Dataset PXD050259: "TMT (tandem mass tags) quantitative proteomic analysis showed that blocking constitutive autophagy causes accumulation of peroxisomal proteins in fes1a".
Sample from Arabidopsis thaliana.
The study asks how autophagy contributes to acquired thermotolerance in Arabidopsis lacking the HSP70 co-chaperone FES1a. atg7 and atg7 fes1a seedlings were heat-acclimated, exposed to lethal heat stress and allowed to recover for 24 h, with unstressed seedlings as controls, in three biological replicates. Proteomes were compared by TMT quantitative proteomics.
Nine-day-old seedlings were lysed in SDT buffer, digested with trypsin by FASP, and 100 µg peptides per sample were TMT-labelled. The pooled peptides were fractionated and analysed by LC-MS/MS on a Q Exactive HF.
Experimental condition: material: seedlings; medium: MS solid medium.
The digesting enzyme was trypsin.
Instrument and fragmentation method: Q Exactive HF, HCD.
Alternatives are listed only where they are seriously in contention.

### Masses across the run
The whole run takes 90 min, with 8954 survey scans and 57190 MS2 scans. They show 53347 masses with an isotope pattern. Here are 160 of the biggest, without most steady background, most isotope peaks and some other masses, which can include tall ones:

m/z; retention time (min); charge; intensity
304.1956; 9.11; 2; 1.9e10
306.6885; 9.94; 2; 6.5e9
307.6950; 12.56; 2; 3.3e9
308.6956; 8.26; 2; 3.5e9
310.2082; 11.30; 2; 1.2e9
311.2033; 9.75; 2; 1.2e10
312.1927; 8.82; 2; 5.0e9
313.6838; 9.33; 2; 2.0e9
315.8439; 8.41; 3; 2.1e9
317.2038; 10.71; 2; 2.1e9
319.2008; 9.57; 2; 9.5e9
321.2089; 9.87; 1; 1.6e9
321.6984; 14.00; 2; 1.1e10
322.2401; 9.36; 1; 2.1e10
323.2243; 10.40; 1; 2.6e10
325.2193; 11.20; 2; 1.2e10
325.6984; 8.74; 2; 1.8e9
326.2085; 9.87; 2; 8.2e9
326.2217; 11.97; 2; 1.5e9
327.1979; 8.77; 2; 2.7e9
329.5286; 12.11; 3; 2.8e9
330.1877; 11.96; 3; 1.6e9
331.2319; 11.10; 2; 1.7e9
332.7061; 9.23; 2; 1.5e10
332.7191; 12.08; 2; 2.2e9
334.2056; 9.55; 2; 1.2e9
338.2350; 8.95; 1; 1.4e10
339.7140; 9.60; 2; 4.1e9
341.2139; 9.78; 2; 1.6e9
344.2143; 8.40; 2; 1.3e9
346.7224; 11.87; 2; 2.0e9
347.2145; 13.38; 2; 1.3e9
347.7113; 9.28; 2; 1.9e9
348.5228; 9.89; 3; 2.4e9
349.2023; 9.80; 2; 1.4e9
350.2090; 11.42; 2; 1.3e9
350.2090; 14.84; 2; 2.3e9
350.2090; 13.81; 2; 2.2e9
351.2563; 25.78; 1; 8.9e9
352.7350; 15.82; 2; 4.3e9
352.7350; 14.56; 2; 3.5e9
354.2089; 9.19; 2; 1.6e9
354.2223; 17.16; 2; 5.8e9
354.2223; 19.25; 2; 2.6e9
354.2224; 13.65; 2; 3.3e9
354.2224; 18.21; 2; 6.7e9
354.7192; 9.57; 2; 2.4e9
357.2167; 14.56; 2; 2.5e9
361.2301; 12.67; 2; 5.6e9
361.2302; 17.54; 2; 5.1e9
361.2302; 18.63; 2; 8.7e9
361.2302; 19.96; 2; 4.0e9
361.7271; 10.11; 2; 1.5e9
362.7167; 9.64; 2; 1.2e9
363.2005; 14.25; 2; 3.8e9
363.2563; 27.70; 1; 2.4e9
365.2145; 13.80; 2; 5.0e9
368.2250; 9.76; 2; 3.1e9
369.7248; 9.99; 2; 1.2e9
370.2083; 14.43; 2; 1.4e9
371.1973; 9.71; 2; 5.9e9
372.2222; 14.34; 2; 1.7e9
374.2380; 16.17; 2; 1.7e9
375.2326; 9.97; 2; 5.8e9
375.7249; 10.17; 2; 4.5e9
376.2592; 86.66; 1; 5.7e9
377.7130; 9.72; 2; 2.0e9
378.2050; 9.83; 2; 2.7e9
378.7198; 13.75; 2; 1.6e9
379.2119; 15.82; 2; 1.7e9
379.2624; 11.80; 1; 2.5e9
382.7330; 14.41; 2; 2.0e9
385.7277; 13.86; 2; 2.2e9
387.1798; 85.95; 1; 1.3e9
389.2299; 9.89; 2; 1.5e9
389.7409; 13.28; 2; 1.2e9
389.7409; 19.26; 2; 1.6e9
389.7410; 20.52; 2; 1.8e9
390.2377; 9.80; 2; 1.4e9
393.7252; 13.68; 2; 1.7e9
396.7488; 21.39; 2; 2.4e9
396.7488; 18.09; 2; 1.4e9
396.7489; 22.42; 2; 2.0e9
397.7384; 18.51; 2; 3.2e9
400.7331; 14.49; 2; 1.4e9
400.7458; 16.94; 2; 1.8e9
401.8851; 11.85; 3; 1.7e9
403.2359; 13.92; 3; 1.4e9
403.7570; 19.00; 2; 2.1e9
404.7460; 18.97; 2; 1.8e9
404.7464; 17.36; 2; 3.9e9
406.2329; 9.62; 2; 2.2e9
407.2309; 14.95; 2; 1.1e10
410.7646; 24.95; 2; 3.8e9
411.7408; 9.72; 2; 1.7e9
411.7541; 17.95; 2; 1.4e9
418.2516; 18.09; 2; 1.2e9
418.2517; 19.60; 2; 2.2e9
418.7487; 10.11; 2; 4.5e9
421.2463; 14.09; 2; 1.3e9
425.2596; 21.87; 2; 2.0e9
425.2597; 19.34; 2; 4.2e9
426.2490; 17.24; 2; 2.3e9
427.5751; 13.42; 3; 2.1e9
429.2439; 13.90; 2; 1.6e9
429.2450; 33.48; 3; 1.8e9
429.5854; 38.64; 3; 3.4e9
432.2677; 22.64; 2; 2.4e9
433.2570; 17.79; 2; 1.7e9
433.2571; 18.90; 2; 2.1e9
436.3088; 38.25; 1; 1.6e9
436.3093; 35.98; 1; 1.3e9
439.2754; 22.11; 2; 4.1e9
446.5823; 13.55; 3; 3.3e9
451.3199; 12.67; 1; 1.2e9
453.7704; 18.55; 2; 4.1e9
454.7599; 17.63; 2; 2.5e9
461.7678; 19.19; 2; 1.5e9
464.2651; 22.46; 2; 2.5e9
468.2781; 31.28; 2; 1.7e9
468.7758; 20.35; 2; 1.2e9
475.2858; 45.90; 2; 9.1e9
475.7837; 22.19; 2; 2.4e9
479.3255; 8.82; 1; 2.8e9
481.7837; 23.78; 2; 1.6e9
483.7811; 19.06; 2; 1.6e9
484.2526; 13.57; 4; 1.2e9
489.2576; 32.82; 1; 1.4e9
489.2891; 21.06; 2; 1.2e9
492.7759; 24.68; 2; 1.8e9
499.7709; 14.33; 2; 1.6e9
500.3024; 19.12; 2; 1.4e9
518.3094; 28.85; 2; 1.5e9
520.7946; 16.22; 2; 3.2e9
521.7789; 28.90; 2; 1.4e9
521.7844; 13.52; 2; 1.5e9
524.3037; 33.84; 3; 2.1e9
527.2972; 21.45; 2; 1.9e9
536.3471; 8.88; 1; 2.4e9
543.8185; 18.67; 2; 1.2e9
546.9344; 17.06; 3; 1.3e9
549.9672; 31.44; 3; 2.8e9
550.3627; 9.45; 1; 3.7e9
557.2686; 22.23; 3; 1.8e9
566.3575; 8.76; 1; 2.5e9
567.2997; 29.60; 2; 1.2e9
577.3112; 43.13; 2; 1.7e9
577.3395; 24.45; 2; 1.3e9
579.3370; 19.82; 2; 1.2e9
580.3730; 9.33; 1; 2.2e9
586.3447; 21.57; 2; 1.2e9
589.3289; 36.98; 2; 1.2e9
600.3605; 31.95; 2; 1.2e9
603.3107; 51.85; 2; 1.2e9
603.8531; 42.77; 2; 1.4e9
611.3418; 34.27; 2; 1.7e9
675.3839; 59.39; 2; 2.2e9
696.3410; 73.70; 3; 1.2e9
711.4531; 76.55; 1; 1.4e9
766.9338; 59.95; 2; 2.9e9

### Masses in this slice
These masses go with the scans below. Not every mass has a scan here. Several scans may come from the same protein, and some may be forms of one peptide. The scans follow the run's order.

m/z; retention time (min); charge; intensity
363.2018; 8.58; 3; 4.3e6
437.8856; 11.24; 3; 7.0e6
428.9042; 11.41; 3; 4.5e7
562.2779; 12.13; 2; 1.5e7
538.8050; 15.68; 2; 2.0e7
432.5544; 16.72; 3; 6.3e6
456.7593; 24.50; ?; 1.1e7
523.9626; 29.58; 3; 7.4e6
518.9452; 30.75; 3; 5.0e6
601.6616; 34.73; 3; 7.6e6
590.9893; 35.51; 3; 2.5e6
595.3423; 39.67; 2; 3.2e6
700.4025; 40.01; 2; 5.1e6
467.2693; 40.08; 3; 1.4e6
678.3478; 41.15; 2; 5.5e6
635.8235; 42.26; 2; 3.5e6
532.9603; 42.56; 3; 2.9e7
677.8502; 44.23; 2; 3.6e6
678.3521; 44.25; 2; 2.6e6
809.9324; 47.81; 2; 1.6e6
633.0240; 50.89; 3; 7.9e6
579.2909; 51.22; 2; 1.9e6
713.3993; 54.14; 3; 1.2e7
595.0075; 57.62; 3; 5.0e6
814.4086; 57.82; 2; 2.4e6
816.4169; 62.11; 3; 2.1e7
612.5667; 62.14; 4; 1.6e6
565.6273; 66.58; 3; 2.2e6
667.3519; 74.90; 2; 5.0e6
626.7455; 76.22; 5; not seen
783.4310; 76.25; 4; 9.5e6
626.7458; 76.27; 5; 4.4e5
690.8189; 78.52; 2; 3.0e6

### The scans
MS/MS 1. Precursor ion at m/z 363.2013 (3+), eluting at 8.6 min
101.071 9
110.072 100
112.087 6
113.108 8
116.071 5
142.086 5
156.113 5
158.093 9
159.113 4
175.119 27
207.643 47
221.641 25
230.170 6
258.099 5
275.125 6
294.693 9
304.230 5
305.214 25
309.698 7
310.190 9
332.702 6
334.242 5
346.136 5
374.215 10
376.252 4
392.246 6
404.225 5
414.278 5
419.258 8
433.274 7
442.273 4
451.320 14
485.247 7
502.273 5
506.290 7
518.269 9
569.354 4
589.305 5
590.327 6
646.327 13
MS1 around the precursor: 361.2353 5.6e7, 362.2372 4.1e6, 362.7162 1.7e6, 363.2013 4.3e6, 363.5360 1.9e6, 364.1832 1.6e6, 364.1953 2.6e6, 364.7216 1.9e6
Assignment: [TMTpro]-HGSQAQR
Reliability: 99%
Explained peaks: 101.07: Imm-Q, 110.07: Imm-H, 112.09: Imm-R-17, 158.09: y1-17, 175.12: y1, 221.64: b1^2+, 305.21: intact tag, 374.22: y3, 414.28: a1, 442.27: b1, 485.25: y4-17, 502.27: y4, 589.31: y5, 646.33: y6

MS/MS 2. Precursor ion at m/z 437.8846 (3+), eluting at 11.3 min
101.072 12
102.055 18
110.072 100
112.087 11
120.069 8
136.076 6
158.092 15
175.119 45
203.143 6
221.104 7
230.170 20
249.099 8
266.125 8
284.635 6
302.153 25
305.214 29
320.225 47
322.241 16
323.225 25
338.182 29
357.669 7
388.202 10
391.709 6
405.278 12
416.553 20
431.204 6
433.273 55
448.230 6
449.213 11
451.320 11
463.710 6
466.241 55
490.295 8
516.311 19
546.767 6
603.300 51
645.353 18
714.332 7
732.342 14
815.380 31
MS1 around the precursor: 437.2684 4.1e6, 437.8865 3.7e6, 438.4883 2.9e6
Assignment: [TMTpro]-QM[Oxidation]EHQYR
Reliability: 99%
Explained peaks: 101.07: Imm-Q, 102.06: Imm-E, 110.07: Imm-H, 112.09: Imm-R-17, 136.08: Imm-Y, 158.09: y1-17, 175.12: y1, 266.13: int. HQ, 302.15: y4^2+, 305.21: intact tag, 338.18: y2, 357.67: y5-18^2+, 405.28: a1, 416.55: precursor-64^3+, 433.27: b1, 448.23: y3-18, 449.21: y3-17, 466.24: y3, 516.31: b2-64, 603.30: y4, 645.35: b3-64, 714.33: y5-18, 732.34: y5, 815.38: y6-64

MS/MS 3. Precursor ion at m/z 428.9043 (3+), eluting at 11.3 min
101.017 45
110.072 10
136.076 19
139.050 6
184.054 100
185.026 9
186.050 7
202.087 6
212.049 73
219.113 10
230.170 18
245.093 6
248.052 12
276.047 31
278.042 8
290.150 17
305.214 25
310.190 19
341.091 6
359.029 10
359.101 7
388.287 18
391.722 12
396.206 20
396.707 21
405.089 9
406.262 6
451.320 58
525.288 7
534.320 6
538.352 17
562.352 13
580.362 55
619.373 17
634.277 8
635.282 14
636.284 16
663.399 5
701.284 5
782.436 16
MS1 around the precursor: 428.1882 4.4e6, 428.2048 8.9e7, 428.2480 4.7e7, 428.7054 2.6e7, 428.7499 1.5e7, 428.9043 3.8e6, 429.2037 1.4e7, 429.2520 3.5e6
Assignment: [TMTpro]-TQPEHNVR
Reliability: 90%
Explained peaks: 110.07: Imm-H, 305.21: intact tag, 406.26: b1, 525.29: y4, 534.32: b2

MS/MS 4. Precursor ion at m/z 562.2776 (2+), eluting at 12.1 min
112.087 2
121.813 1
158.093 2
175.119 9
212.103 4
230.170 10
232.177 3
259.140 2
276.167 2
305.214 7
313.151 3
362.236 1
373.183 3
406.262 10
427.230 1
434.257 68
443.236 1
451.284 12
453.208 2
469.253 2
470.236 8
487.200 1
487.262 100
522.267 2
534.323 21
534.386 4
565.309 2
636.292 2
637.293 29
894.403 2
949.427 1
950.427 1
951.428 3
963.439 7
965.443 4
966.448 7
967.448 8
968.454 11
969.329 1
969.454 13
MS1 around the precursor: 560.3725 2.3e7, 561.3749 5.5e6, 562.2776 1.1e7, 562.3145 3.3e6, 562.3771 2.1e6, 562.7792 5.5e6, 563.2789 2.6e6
Assignment: [TMTpro]-GC[Carbamidomethyl]DPNTR
Reliability: 99%
Explained peaks: 112.09: Imm-R-17, 158.09: y1-17, 175.12: y1, 212.10: int. PN, 259.14: y2-17, 276.17: y2, 305.21: intact tag, 313.15: int. PNT, 362.24: b1, 373.18: y3-17, 469.25: y4-18, 470.24: y4-17, 487.26: y4, 522.27: b2, 637.29: b3

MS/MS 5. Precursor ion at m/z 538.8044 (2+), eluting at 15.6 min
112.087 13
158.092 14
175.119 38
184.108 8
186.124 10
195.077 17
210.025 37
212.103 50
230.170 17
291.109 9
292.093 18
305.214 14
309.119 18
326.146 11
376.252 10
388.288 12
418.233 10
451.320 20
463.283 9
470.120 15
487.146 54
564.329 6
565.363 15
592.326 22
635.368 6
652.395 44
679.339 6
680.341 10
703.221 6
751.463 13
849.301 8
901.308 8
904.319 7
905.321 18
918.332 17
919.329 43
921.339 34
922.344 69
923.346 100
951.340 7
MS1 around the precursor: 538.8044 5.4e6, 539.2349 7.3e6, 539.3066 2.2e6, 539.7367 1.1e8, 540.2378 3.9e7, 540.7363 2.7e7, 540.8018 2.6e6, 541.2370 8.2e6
Assignment: NPNVSNK[TMTpro]
Reliability: 99%
Explained peaks: 184.11: a2, 195.08: b2-17, 212.10: b2, 305.21: intact tag, 309.12: b3-17, 326.15: b3, 451.32: y1, 565.36: y2, 635.37: y3-17, 652.40: y3, 751.46: y4

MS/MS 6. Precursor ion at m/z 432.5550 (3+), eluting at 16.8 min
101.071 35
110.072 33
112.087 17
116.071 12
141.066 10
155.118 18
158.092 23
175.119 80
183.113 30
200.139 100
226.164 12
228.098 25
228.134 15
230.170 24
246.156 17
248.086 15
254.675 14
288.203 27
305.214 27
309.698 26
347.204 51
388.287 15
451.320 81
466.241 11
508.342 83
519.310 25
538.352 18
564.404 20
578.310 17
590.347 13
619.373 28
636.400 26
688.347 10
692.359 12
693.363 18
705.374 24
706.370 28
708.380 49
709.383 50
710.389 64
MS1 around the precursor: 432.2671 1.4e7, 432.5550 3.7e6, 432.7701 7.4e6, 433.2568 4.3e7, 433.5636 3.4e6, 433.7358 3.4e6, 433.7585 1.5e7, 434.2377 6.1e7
Assignment: [TMTpro]-QMEHQYR
Reliability: 85%
Explained peaks: 101.07: Imm-Q, 110.07: Imm-H, 112.09: Imm-R-17, 158.09: y1-17, 175.12: y1, 305.21: intact tag, 466.24: y3, 693.36: b3

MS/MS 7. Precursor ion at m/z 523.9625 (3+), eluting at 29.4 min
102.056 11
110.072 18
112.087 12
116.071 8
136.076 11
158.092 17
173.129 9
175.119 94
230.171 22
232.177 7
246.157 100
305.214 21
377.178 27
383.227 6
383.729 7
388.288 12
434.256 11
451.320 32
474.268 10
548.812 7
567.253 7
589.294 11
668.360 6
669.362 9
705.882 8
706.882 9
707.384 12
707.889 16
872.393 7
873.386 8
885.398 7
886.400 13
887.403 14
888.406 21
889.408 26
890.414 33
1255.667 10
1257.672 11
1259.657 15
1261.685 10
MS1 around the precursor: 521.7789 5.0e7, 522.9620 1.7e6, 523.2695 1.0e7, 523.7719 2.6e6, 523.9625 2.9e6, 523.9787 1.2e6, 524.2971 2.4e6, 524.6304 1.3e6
Assignment: [TMTpro]-EK[TMTpro]DDLDAR
Reliability: 90%
Explained peaks: 102.06: Imm-E, 112.09: Imm-R-17, 158.09: y1-17, 175.12: y1, 246.16: y2, 305.21: intact tag, 434.26: b1, 474.27: y4, 548.81: b4^2+, 589.29: y5

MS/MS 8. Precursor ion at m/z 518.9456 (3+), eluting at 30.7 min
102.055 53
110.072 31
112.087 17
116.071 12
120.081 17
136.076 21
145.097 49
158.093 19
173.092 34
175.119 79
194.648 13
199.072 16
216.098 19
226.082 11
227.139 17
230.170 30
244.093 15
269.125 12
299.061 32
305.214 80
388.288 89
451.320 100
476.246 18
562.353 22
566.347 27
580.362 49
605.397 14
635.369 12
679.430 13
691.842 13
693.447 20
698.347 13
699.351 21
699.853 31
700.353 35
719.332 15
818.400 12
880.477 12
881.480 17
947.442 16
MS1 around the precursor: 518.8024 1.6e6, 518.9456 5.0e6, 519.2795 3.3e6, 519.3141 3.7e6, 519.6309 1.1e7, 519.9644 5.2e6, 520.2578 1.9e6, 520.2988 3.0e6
Assignment: [TMTpro]-FREVNETAER
Reliability: 99%
Explained peaks: 102.06: Imm-E, 112.09: Imm-R-17, 120.08: Imm-F, 158.09: y1-17, 175.12: y1, 305.21: intact tag, 476.25: y4, 719.33: y6, 818.40: y7, 947.44: y8

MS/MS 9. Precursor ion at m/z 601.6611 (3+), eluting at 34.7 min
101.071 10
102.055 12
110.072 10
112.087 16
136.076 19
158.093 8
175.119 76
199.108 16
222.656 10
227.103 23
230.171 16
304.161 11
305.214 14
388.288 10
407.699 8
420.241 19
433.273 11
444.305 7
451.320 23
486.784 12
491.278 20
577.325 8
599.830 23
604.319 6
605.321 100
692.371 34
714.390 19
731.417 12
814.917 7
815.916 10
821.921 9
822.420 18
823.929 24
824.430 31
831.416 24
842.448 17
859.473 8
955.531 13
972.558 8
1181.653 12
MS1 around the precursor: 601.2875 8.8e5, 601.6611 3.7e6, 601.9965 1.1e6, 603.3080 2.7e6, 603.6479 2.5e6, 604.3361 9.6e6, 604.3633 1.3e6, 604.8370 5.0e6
Assignment: [TMTpro]-DANPELQSAEIRR
Reliability: 99%
Explained peaks: 101.07: Imm-Q, 102.06: Imm-E, 112.09: Imm-R-17, 158.09: y1-17, 175.12: y1, 199.11: int. PE-28, 222.66: y3^2+, 227.10: int. PE, 305.21: intact tag, 420.24: b1, 444.31: y3, 486.78: y8^2+, 491.28: b2, 577.33: a3, 599.83: y10^2+, 605.32: b3, 692.37: y12^2+, 714.39: y6-17, 731.42: y6, 831.42: b5, 842.45: y7-17, 859.47: y7, 955.53: y8-17, 972.56: y8

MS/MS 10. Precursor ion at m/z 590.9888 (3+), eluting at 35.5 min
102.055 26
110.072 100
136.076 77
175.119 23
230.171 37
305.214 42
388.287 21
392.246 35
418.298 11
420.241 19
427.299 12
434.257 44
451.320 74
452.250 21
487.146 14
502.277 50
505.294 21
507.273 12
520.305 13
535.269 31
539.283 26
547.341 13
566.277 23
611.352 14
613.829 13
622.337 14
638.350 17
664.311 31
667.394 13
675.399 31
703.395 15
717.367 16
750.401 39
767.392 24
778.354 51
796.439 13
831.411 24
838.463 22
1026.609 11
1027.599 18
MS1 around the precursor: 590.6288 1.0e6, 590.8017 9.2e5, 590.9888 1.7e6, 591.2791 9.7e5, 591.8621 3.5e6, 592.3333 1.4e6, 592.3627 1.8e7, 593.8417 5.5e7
Assignment: [TMTpro]-IEQYHEESK[TMTpro]
Reliability: 95%
Explained peaks: 102.06: Imm-E, 110.07: Imm-H, 136.08: Imm-Y, 305.21: intact tag, 418.30: b1, 451.32: y1, 547.34: b2, 667.39: y3, 675.40: b3, 796.44: y4, 838.46: b4

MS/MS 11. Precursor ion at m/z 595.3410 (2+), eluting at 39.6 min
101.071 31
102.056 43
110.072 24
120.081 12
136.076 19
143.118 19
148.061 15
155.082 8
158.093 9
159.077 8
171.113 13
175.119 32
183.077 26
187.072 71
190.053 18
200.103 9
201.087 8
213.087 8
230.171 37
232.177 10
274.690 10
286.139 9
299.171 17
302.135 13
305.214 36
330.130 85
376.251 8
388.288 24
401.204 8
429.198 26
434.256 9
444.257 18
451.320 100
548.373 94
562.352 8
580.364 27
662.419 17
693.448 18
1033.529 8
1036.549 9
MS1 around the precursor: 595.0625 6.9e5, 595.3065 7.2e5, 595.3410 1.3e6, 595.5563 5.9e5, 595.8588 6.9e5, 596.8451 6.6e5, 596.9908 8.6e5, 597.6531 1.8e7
Assignment: [Acetyl]-TGEVVNPK[TMTpro]
Reliability: 90%
Explained peaks: 102.06: Imm-E, 183.08: b2-18, 201.09: b2, 286.14: int. GEV, 302.14: a3, 305.21: intact tag, 330.13: b3, 401.20: a4, 429.20: b4, 451.32: y1, 548.37: y2, 662.42: y3

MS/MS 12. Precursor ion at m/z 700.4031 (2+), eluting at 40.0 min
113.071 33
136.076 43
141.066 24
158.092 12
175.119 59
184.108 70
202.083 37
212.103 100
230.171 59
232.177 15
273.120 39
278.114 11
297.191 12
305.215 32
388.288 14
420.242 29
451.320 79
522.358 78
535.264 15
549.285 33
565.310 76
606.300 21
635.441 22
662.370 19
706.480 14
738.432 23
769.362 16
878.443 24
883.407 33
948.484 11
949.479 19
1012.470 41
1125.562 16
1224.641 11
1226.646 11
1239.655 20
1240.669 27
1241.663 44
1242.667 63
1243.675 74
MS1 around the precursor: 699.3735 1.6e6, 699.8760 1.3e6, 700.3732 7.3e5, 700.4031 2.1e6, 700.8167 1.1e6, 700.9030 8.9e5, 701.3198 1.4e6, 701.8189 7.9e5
Assignment: [TMTpro]-DELSEAK[TMTpro]
Reliability: 99%
Explained peaks: 305.22: intact tag, 420.24: b1, 451.32: y1, 522.36: y2, 549.29: b2, 662.37: b3, 738.43: y4, 878.44: b5, 949.48: b6

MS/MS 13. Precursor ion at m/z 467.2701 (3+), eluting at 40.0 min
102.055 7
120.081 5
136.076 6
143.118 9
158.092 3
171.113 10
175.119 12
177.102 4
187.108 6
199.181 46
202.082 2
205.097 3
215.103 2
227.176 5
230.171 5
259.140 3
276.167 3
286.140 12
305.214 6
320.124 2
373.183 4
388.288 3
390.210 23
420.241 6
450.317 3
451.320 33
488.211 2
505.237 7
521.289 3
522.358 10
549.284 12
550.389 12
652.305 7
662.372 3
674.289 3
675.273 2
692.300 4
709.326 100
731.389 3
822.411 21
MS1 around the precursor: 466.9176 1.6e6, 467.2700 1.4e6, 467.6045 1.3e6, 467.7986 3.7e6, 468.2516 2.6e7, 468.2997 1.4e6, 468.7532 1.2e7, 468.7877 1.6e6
Same neutral mass as scan 12, at another charge and at about the same time. Recurring here: scan 12's b1, b2, b3, y1 and y2.
Assignment: [TMTpro]-DELSEAK[TMTpro]
Reliability: 98%
Explained peaks: 102.06: Imm-E, 305.21: intact tag, 420.24: b1, 451.32: y1, 521.29: a2, 522.36: y2, 549.28: b2, 662.37: b3, 731.39: b4-18

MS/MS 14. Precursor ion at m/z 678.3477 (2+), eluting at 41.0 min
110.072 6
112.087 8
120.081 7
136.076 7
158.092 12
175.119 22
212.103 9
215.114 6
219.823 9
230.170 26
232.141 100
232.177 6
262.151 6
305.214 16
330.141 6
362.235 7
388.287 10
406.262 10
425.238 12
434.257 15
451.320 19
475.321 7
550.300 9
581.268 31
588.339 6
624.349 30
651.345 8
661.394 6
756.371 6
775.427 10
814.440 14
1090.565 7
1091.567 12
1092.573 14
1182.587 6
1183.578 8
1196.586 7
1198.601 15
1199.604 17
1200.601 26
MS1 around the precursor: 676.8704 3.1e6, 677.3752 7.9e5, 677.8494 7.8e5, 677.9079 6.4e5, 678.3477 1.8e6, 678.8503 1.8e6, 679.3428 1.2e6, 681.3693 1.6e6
Assignment: [TMTpro]-GLQGDSFDGR
Reliability: 99%
Explained peaks: 112.09: Imm-R-17, 120.08: Imm-F, 158.09: y1-17, 175.12: y1, 215.11: y2-17, 232.14: y2, 305.21: intact tag, 330.14: y3-17, 362.24: b1, 475.32: b2, 581.27: y5, 775.43: b5

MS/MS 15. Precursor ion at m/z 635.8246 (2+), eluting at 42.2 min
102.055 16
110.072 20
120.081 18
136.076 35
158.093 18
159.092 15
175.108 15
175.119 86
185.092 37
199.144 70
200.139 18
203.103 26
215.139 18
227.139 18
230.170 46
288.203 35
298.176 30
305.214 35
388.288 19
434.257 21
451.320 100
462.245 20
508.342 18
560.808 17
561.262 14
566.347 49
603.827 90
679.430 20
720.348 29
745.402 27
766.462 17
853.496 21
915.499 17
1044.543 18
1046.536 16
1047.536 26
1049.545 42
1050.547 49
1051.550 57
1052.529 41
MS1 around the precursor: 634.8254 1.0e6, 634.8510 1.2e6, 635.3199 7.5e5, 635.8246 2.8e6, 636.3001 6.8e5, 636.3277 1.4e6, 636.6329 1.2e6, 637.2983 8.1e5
Assignment: [TMTpro]-EM[Oxidation]VEWTR
Reliability: 25%
Explained peaks: 102.06: Imm-E, 158.09: y1-17, 159.09: Imm-W, 175.12: y1, 305.21: intact tag, 434.26: b1, 462.25: y3, 603.83: precursor-64^2+, 745.40: b4-64

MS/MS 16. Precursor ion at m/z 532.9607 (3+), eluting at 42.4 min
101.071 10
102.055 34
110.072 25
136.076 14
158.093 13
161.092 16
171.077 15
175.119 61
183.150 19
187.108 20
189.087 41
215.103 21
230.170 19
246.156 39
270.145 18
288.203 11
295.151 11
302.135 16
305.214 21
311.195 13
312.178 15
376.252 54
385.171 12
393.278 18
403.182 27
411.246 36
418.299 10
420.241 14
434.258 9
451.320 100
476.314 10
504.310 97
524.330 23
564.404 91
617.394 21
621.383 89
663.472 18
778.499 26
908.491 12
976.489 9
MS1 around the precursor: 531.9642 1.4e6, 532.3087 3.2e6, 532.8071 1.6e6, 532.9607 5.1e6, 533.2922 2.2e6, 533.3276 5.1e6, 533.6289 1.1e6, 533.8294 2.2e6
Assignment: [TMTpro]-AQLEDDPIVHR
Reliability: 99%
Explained peaks: 101.07: Imm-Q, 102.06: Imm-E, 110.07: Imm-H, 158.09: y1-17, 175.12: y1, 295.15: y2-17, 305.21: intact tag, 311.20: y5^2+, 312.18: y2, 376.25: b1, 411.25: y3, 476.31: a2, 504.31: b2, 524.33: y4, 617.39: b3, 621.38: y5, 976.49: b6

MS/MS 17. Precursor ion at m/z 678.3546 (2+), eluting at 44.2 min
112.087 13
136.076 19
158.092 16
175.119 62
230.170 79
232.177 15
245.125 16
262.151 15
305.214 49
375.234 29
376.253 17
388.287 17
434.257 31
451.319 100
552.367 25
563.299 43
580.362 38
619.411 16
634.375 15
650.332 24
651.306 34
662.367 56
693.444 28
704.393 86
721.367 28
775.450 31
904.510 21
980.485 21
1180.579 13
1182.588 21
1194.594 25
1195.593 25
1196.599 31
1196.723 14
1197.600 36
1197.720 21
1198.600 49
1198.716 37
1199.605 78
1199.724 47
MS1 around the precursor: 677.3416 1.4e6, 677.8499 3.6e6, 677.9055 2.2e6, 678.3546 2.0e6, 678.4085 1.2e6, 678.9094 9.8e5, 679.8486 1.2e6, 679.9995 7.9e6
Assignment: [TMTpro]-AC[Carbamidomethyl]DLSEISR picked at isotope +1
Reliability: 99%
Explained peaks: 112.09: Imm-R-17, 158.09: y1-17, 175.12: y1, 245.13: y2-17, 262.15: y2, 305.21: intact tag, 375.23: y3, 376.25: b1, 651.31: b3, 704.39: y6, 1180.58: b8

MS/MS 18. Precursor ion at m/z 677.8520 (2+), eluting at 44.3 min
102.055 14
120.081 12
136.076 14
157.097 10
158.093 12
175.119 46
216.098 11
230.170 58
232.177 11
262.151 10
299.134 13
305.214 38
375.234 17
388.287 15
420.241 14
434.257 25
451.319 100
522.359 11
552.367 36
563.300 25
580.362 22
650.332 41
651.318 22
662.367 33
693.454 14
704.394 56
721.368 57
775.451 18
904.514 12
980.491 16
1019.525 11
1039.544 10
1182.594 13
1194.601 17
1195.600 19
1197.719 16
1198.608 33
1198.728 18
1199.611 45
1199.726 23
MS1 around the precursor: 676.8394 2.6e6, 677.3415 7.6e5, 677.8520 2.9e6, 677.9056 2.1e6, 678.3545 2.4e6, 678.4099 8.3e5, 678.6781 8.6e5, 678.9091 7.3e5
Assignment: [TMTpro]-AC[Carbamidomethyl]DLSEISR
Reliability: 99%
Explained peaks: 102.06: Imm-E, 158.09: y1-17, 175.12: y1, 262.15: y2, 305.21: intact tag, 375.23: y3, 704.39: y6

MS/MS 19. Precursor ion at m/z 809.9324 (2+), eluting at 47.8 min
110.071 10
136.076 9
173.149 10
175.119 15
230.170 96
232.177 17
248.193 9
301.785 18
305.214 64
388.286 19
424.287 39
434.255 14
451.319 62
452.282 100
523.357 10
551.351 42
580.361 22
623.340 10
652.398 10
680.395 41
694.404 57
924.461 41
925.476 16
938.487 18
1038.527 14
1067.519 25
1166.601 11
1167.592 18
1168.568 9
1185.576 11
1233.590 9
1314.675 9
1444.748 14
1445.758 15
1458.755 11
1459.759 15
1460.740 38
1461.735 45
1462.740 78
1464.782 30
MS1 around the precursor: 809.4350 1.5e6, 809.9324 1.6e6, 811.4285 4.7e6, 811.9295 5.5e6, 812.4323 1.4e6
Assignment: [TMTpro]-FVEEDNEK[TMTpro] picked at isotope +1
Reliability: 99%
Explained peaks: 305.21: intact tag, 424.29: a1, 451.32: y1, 452.28: b1, 523.36: a2, 551.35: b2, 580.36: y2, 652.40: a3, 680.40: b3, 694.40: y3, 924.46: b5, 1067.52: y6

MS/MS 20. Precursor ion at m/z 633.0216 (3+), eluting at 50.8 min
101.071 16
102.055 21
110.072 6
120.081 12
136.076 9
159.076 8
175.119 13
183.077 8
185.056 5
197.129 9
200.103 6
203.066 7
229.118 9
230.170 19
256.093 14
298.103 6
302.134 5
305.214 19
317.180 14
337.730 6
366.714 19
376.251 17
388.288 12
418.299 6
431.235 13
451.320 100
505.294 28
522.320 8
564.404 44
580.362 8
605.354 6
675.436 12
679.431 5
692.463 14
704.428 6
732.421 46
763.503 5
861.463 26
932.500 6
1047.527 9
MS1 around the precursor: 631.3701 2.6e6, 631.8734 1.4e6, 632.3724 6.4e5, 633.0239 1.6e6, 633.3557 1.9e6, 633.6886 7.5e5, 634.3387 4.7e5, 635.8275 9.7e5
Assignment: [TMTpro]-AEQVEADSAQLK[TMTpro]
Reliability: 99%
Explained peaks: 101.07: Imm-Q, 102.06: Imm-E, 159.08: int. SA, 185.06: int. DS-18, 200.10: int. AQ, 203.07: int. DS, 229.12: int. VE, 305.21: intact tag, 376.25: b1, 451.32: y1, 505.29: b2, 564.40: y2, 605.35: a3, 675.44: y3-17, 692.46: y3, 704.43: a4, 732.42: b4, 763.50: y4, 861.46: b5, 932.50: b6, 1047.53: b7

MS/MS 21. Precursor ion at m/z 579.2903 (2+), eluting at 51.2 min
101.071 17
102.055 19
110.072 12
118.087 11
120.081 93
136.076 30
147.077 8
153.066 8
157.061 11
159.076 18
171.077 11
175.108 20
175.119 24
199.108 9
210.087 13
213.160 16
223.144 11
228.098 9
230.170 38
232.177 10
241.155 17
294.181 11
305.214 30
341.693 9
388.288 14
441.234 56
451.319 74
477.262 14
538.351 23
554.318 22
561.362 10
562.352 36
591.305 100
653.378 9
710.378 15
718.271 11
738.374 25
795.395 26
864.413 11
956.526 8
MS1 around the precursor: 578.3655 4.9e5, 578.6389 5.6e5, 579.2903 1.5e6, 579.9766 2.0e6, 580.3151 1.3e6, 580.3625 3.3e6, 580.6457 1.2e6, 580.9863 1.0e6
Assignment: [TMTpro]-GDGGFGSTGV
Reliability: 90%
Explained peaks: 118.09: y1, 120.08: Imm-F, 175.11: y2, 305.21: intact tag, 477.26: b2, 591.31: b4, 710.38: a5, 738.37: b5, 795.40: b6, 864.41: b7-18

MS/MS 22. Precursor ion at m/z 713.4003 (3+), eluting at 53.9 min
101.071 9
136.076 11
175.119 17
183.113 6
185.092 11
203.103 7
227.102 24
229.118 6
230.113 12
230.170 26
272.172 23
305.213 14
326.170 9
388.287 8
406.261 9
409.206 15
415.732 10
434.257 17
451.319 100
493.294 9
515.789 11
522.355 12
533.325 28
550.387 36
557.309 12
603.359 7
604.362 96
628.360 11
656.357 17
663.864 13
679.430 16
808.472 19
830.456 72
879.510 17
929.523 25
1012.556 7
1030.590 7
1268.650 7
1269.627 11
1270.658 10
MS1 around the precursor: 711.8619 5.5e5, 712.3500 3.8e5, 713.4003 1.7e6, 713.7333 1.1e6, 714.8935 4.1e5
Assignment: [TMTpro]-EVAPEVTTQAEEVK[TMTpro]
Reliability: 99%
Explained peaks: 101.07: Imm-Q, 185.09: int. TT-18, 203.10: int. TT, 227.10: int. PE, 229.12: int. EV, 230.11: int. TQ, 305.21: intact tag, 326.17: int. PEV, 406.26: a1, 434.26: b1, 451.32: y1, 533.33: b2, 550.39: y2, 604.36: b3, 679.43: y3, 808.47: y4, 830.46: b5, 879.51: y5, 929.52: b6, 1012.56: b7-18

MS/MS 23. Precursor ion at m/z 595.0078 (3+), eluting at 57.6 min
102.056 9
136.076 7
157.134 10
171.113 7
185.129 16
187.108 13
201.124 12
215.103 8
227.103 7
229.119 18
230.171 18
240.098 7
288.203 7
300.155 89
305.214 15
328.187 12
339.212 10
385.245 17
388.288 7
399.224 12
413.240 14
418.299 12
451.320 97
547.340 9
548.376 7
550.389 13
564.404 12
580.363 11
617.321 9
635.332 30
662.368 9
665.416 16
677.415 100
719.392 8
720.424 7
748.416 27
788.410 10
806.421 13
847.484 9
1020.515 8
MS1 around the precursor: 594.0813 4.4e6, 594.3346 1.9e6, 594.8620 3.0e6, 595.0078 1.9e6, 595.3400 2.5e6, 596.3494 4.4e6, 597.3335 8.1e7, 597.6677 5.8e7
Assignment: [TMTpro]-ENSLVEQDLK[TMTpro]
Reliability: 95%
Explained peaks: 102.06: Imm-E, 305.21: intact tag, 451.32: y1, 564.40: y2, 617.32: b3-18, 635.33: b3, 720.42: a4, 748.42: b4, 847.48: b5

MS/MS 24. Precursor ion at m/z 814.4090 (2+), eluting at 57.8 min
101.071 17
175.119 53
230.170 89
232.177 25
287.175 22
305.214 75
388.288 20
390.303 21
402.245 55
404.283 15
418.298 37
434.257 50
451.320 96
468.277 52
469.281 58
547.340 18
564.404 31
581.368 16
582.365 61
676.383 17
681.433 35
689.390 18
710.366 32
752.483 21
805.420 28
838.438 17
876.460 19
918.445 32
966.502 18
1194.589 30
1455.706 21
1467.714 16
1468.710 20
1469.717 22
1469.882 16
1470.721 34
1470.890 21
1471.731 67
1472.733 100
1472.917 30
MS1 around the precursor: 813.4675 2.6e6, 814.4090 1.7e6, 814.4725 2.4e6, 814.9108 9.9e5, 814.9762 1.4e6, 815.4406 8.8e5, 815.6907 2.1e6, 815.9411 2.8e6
Assignment: [TMTpro]-EFEQQMEAVGR
Reliability: 99%
Explained peaks: 101.07: Imm-Q, 175.12: y1, 305.21: intact tag, 402.25: y4, 434.26: b1, 710.37: b3, 918.45: y8
Looks chimeric with: [TMTpro]-IEEEASTLK[TMTpro], 2+, precursor 814.47. Ions: 451.32: y1, 547.34: b2, 564.40: y2, 676.38: b3, 752.48: y4, 805.42: b4, 876.46: b5

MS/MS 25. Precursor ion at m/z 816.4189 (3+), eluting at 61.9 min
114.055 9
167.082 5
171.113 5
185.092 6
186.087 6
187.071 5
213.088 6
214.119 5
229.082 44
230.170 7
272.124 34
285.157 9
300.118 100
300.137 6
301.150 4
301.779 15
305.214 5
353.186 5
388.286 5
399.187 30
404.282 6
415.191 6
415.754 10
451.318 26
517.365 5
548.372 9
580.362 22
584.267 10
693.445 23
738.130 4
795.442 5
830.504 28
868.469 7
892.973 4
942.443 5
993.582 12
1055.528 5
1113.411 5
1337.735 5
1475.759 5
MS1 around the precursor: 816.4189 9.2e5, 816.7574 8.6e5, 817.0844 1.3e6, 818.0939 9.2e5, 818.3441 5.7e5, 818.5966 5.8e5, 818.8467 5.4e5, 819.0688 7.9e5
Assignment: [Acetyl]-ADAVNAQTPSLSEQYHLEK[TMTpro]
Reliability: 99%
Explained peaks: 114.06: b1, 167.08: int. PS-18, 171.11: int. AV, 185.09: int. PS, 186.09: int. NA, 187.07: int. DA, 214.12: int. VN, 229.08: b2, 272.12: a3, 285.16: int. AVN, 300.12: b3, 301.15: int. AQT, 305.21: intact tag, 399.19: b4, 415.19: int. NAQT, 415.75: y4^2+, 451.32: y1, 580.36: y2, 584.27: b6, 693.45: y3, 830.50: y4, 868.47: y12^2+

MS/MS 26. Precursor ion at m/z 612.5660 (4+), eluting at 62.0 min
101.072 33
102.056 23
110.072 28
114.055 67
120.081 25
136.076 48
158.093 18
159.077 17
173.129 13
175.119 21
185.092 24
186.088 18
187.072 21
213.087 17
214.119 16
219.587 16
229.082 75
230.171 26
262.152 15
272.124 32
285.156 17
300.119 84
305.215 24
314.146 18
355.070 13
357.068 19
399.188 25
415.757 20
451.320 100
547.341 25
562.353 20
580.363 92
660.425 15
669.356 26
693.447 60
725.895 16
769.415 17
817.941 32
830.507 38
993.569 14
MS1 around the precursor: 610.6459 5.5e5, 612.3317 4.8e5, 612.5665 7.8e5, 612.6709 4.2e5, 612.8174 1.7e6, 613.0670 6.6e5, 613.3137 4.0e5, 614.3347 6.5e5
Same neutral mass as scan 25, in a different charge state and at about the same time. The peaks in common include that scan's b2, b3, b4, y1, y2, y3, y4 and y4^2+.
Assignment: [Acetyl]-ADAVNAQTPSLSEQYHLEK[TMTpro]
Reliability: 99%
Explained peaks: 101.07: Imm-Q, 102.06: Imm-E, 110.07: Imm-H, 114.06: b1, 136.08: Imm-Y, 158.09: int. NA-28, 159.08: int. DA-28, 185.09: int. PS, 186.09: int. NA, 187.07: int. DA, 214.12: int. VN, 229.08: b2, 272.12: a3, 285.16: int. AVN, 300.12: b3, 305.22: intact tag, 314.15: int. NAQ, 399.19: b4, 415.76: y4^2+, 451.32: y1, 562.35: y2-18, 580.36: y2, 669.36: y8^2+, 693.45: y3, 725.90: y9^2+, 769.42: y10^2+, 817.94: y11^2+, 830.51: y4, 993.57: y5

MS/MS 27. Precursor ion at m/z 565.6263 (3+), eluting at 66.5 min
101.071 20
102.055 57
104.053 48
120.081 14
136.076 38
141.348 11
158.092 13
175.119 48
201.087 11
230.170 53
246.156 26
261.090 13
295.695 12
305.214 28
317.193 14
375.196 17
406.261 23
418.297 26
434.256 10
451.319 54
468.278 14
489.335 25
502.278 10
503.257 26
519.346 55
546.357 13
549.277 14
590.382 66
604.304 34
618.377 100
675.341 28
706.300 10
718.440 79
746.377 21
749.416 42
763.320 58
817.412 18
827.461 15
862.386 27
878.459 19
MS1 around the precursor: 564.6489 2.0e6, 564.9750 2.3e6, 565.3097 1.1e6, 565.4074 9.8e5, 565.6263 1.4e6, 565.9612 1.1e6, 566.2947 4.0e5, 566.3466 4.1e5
Assignment: [TMTpro]-IAEMEAAATGEAAR
Reliability: 99%
Explained peaks: 102.06: Imm-E, 104.05: Imm-M, 158.09: y1-17, 175.12: y1, 201.09: int. AE, 246.16: y2, 261.09: int. EM, 305.21: intact tag, 317.19: y3, 418.30: b1, 489.34: b2, 503.26: y5, 590.38: a3, 604.30: y6, 618.38: b3, 675.34: y7, 746.38: y8, 749.42: b4, 817.41: y9, 878.46: b5
Looks chimeric with: [TMTpro]-TLAQIVGSEDEAR, 3+, precursor 564.97. Ions: 375.20: y3, 519.35: b2, 706.30: y6, 718.44: b4, 763.32: y7, 862.39: y8

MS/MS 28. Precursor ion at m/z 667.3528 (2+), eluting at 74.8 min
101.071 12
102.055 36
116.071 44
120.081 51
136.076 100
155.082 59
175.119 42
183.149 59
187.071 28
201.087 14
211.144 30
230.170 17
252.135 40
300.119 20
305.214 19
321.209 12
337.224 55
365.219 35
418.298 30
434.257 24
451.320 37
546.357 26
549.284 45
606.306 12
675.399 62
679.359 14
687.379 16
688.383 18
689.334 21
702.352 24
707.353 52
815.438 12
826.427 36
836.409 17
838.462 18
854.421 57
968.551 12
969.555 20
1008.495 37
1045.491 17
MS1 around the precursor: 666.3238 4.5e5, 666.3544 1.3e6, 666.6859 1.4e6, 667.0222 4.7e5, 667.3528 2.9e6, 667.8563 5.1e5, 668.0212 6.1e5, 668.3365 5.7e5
Assignment: [TMTpro]-EN[Deamidated]GTFPGPLP
Reliability: 99%
Explained peaks: 102.06: Imm-E, 116.07: y1, 120.08: Imm-F, 211.14: y2-18, 252.14: int. PGP, 305.21: intact tag, 365.22: y4-18, 434.26: b1, 549.28: b2, 606.31: b3, 679.36: a4, 707.35: b4, 826.43: a5, 836.41: b5-18, 854.42: b5, 1008.50: b7

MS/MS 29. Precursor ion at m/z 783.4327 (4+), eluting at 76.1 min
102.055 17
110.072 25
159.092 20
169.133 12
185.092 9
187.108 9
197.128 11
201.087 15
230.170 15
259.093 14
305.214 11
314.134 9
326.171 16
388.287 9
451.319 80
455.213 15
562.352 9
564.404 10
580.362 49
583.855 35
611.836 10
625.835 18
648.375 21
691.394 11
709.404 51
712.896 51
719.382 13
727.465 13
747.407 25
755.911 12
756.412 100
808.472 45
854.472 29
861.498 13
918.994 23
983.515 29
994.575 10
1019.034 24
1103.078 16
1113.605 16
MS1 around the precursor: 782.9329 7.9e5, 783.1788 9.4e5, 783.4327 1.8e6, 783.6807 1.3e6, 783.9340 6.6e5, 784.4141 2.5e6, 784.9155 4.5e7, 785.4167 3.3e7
Assignment: [TMTpro]-TEQAK[TMTpro]EESPVEEAVSVVEEK[TMTpro] picked at isotope +1
Reliability: 99%
Explained peaks: 102.06: Imm-E, 169.13: int. PV-28, 185.09: int. SP, 187.11: int. VS, 197.13: int. PV, 201.09: int. EA, 259.09: int. EE, 305.21: intact tag, 314.13: int. ESP, 326.17: int. PVE, 451.32: y1, 455.21: int. PVEE, 562.35: y2-18, 580.36: y2, 583.86: b5^2+, 648.38: b6^2+, 691.39: y3-18, 709.40: y3, 712.90: b7^2+, 747.41: b8-18^2+, 756.41: b8^2+, 808.47: y4, 854.47: b10^2+, 918.99: b11^2+, 983.52: b12^2+, 994.58: y6, 1019.03: b13^2+, 1103.08: b15-18^2+

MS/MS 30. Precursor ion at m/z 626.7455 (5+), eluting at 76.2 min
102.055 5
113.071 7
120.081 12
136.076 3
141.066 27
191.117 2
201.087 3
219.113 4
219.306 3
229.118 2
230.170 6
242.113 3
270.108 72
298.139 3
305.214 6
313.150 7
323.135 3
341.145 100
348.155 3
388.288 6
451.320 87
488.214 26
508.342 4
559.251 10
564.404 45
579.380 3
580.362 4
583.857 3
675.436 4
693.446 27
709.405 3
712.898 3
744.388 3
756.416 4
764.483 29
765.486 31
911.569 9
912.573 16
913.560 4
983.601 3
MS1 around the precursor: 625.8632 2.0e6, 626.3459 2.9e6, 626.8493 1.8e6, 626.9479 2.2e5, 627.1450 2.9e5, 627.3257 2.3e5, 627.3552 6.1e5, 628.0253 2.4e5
Assignment: [TMTpro]-TEQAK[TMTpro]EESPVEEAVSVVEEK[TMTpro]
Reliability: 90%
Explained peaks: 102.06: Imm-E, 305.21: intact tag, 451.32: y1, 580.36: y2, 583.86: b5^2+, 709.41: y3, 712.90: b7^2+, 756.42: b8^2+

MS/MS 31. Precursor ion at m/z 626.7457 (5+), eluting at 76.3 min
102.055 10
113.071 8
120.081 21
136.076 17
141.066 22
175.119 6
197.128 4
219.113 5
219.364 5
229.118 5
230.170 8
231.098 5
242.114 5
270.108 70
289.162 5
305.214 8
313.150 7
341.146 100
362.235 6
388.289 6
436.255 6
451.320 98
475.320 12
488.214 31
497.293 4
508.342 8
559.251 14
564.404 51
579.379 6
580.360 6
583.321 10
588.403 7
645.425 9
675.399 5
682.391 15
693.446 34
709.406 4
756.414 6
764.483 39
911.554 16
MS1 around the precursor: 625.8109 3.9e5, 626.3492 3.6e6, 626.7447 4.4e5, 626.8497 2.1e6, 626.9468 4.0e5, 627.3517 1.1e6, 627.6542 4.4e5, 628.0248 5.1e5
Same precursor as scan 30 and at about the same time. Shared peaks include that scan's b8^2+, y1, y2 and y3.
Assignment: [TMTpro]-TEQAK[TMTpro]EESPVEEAVSVVEEK[TMTpro]
Reliability: 60%
Explained peaks: 102.06: Imm-E, 305.21: intact tag, 451.32: y1, 580.36: y2, 709.41: y3, 756.41: b8^2+

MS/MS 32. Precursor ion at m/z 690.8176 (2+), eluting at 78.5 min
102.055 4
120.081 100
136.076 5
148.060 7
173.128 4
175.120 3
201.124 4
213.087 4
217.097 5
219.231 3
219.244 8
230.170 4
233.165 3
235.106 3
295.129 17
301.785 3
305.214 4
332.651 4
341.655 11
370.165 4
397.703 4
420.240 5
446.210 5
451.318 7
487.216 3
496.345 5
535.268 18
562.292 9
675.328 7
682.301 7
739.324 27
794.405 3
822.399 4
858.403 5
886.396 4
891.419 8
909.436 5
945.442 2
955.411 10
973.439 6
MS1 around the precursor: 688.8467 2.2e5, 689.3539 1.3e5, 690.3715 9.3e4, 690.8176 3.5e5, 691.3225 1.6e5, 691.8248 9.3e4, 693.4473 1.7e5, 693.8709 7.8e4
Assignment: [TMTpro]-DDM[Oxidation]GFSLFE
Reliability: 99%
Explained peaks: 102.06: Imm-E, 120.08: Imm-F, 148.06: y1, 173.13: int. SL-28, 201.12: int. SL, 217.10: int. FS-18, 235.11: int. FS, 295.13: y2, 305.21: intact tag, 420.24: b1, 535.27: b2, 675.33: b4-64, 682.30: b3, 739.32: b4, 822.40: b5-64, 858.40: a5, 886.40: b5, 955.41: b6-18

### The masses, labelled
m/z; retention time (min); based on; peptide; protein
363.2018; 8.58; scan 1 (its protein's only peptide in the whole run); [TMTpro]-HGSQAQR; hypothetical protein (A0A7G2FHE4) (rests on one peptide)
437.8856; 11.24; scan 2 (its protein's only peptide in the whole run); [TMTpro]-QM[Oxidation]EHQYR; SS2 (rests on one peptide)
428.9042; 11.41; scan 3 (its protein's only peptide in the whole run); [TMTpro]-TQPEHNVR; GBF-interacting protein 1 N-terminal domain-containing protein (Q9LVK1) (rests on one peptide)
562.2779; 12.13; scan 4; [TMTpro]-GC[Carbamidomethyl]DPNTR; hypothetical protein (A0A7G2ET83)
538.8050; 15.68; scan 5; NPNVSNK[TMTpro]; hypothetical protein (A0A7G2ET83)
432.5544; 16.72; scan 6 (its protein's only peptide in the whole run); [TMTpro]-QMEHQYR; SS2 (rests on one peptide)
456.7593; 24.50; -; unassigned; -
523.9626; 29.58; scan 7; [TMTpro]-EK[TMTpro]DDLDAR; GRIP
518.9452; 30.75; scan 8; [TMTpro]-FREVNETAER; GRIP
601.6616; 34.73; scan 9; [TMTpro]-DANPELQSAEIRR; HSP70-16
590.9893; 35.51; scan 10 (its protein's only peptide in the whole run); [TMTpro]-IEQYHEESK[TMTpro]; KN (rests on one peptide)
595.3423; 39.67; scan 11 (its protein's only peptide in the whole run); [Acetyl]-TGEVVNPK[TMTpro]; Ribosomal protein L7Ae/L30e/S12e/Gadd45 family protein (F4K455) (rests on one peptide)
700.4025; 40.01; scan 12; [TMTpro]-DELSEAK[TMTpro]; HSP70-16
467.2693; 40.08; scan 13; [TMTpro]-DELSEAK[TMTpro]; HSP70-16
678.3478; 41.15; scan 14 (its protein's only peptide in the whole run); [TMTpro]-GLQGDSFDGR; BXL7 (rests on one peptide)
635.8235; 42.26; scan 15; [TMTpro]-EM[Oxidation]VEWTR (only a guess); RPN6, if the peptide is right
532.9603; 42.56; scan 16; [TMTpro]-AQLEDDPIVHR; RPN6
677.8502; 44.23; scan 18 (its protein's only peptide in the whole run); [TMTpro]-AC[Carbamidomethyl]DLSEISR; UGT87A2 (rests on one peptide)
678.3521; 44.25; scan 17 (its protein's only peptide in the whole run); [TMTpro]-AC[Carbamidomethyl]DLSEISR picked at isotope +1; UGT87A2 (rests on one peptide)
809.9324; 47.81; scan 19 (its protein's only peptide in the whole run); [TMTpro]-FVEEDNEK[TMTpro] picked at isotope +1; ABCG34 (or a close relative) (rests on one peptide)
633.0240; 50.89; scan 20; [TMTpro]-AEQVEADSAQLK[TMTpro]; GRIP
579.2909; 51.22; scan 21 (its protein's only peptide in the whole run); [TMTpro]-GDGGFGSTGV; DUT (rests on one peptide)
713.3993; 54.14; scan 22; [TMTpro]-EVAPEVTTQAEEVK[TMTpro]; COX6B-1
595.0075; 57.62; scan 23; [TMTpro]-ENSLVEQDLK[TMTpro]; HSP70-16
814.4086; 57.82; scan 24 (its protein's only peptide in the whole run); [TMTpro]-EFEQQMEAVGR; At3g08680 (rests on one peptide)
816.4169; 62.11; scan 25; [Acetyl]-ADAVNAQTPSLSEQYHLEK[TMTpro]; COX6B-1
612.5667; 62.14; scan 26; [Acetyl]-ADAVNAQTPSLSEQYHLEK[TMTpro]; COX6B-1
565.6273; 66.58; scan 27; [TMTpro]-IAEMEAAATGEAAR; GRIP
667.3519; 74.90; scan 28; [TMTpro]-EN[Deamidated]GTFPGPLP; COX6B-1
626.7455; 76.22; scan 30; [TMTpro]-TEQAK[TMTpro]EESPVEEAVSVVEEK[TMTpro]; COX6B-1
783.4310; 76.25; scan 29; [TMTpro]-TEQAK[TMTpro]EESPVEEAVSVVEEK[TMTpro] picked at isotope +1; COX6B-1
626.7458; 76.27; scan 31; [TMTpro]-TEQAK[TMTpro]EESPVEEAVSVVEEK[TMTpro] (uncertain); COX6B-1, if the peptide is right
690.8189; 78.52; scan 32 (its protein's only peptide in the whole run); [TMTpro]-DDM[Oxidation]GFSLFE; hypothetical protein (A0A5S9X1S0) (or a close relative) (rests on one peptide)

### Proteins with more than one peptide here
- Scans 4 and 5: 2 peptides of hypothetical protein (AT9943_LOCUS13433, A0A7G2ET83). These scans cover residues 172-178 and 292-298 of its 471 residues.
- Scans 7, 8, 20 and 27: 4 peptides of Protein GRIP (GRIP, Q8S2T0). These scans cover residues 74-85, 175-192 and 328-341 of its 788 residues.
- Scans 9, 12, 13 and 23: 3 peptides of Heat shock 70 kDa protein 16 (HSP70-16, Q9SAB1). These scans cover residues 556-562, 565-574 and 712-724 of its 763 residues.
- Scans 22, 25, 26, 28, 29 and 30: 4 peptides of Cytochrome c oxidase subunit 6b-1 (COX6B-1, Q9S7L9). These scans cover residues 2-20, 35-68 and 182-191 of its 191 residues. Scan 31 may belong here too.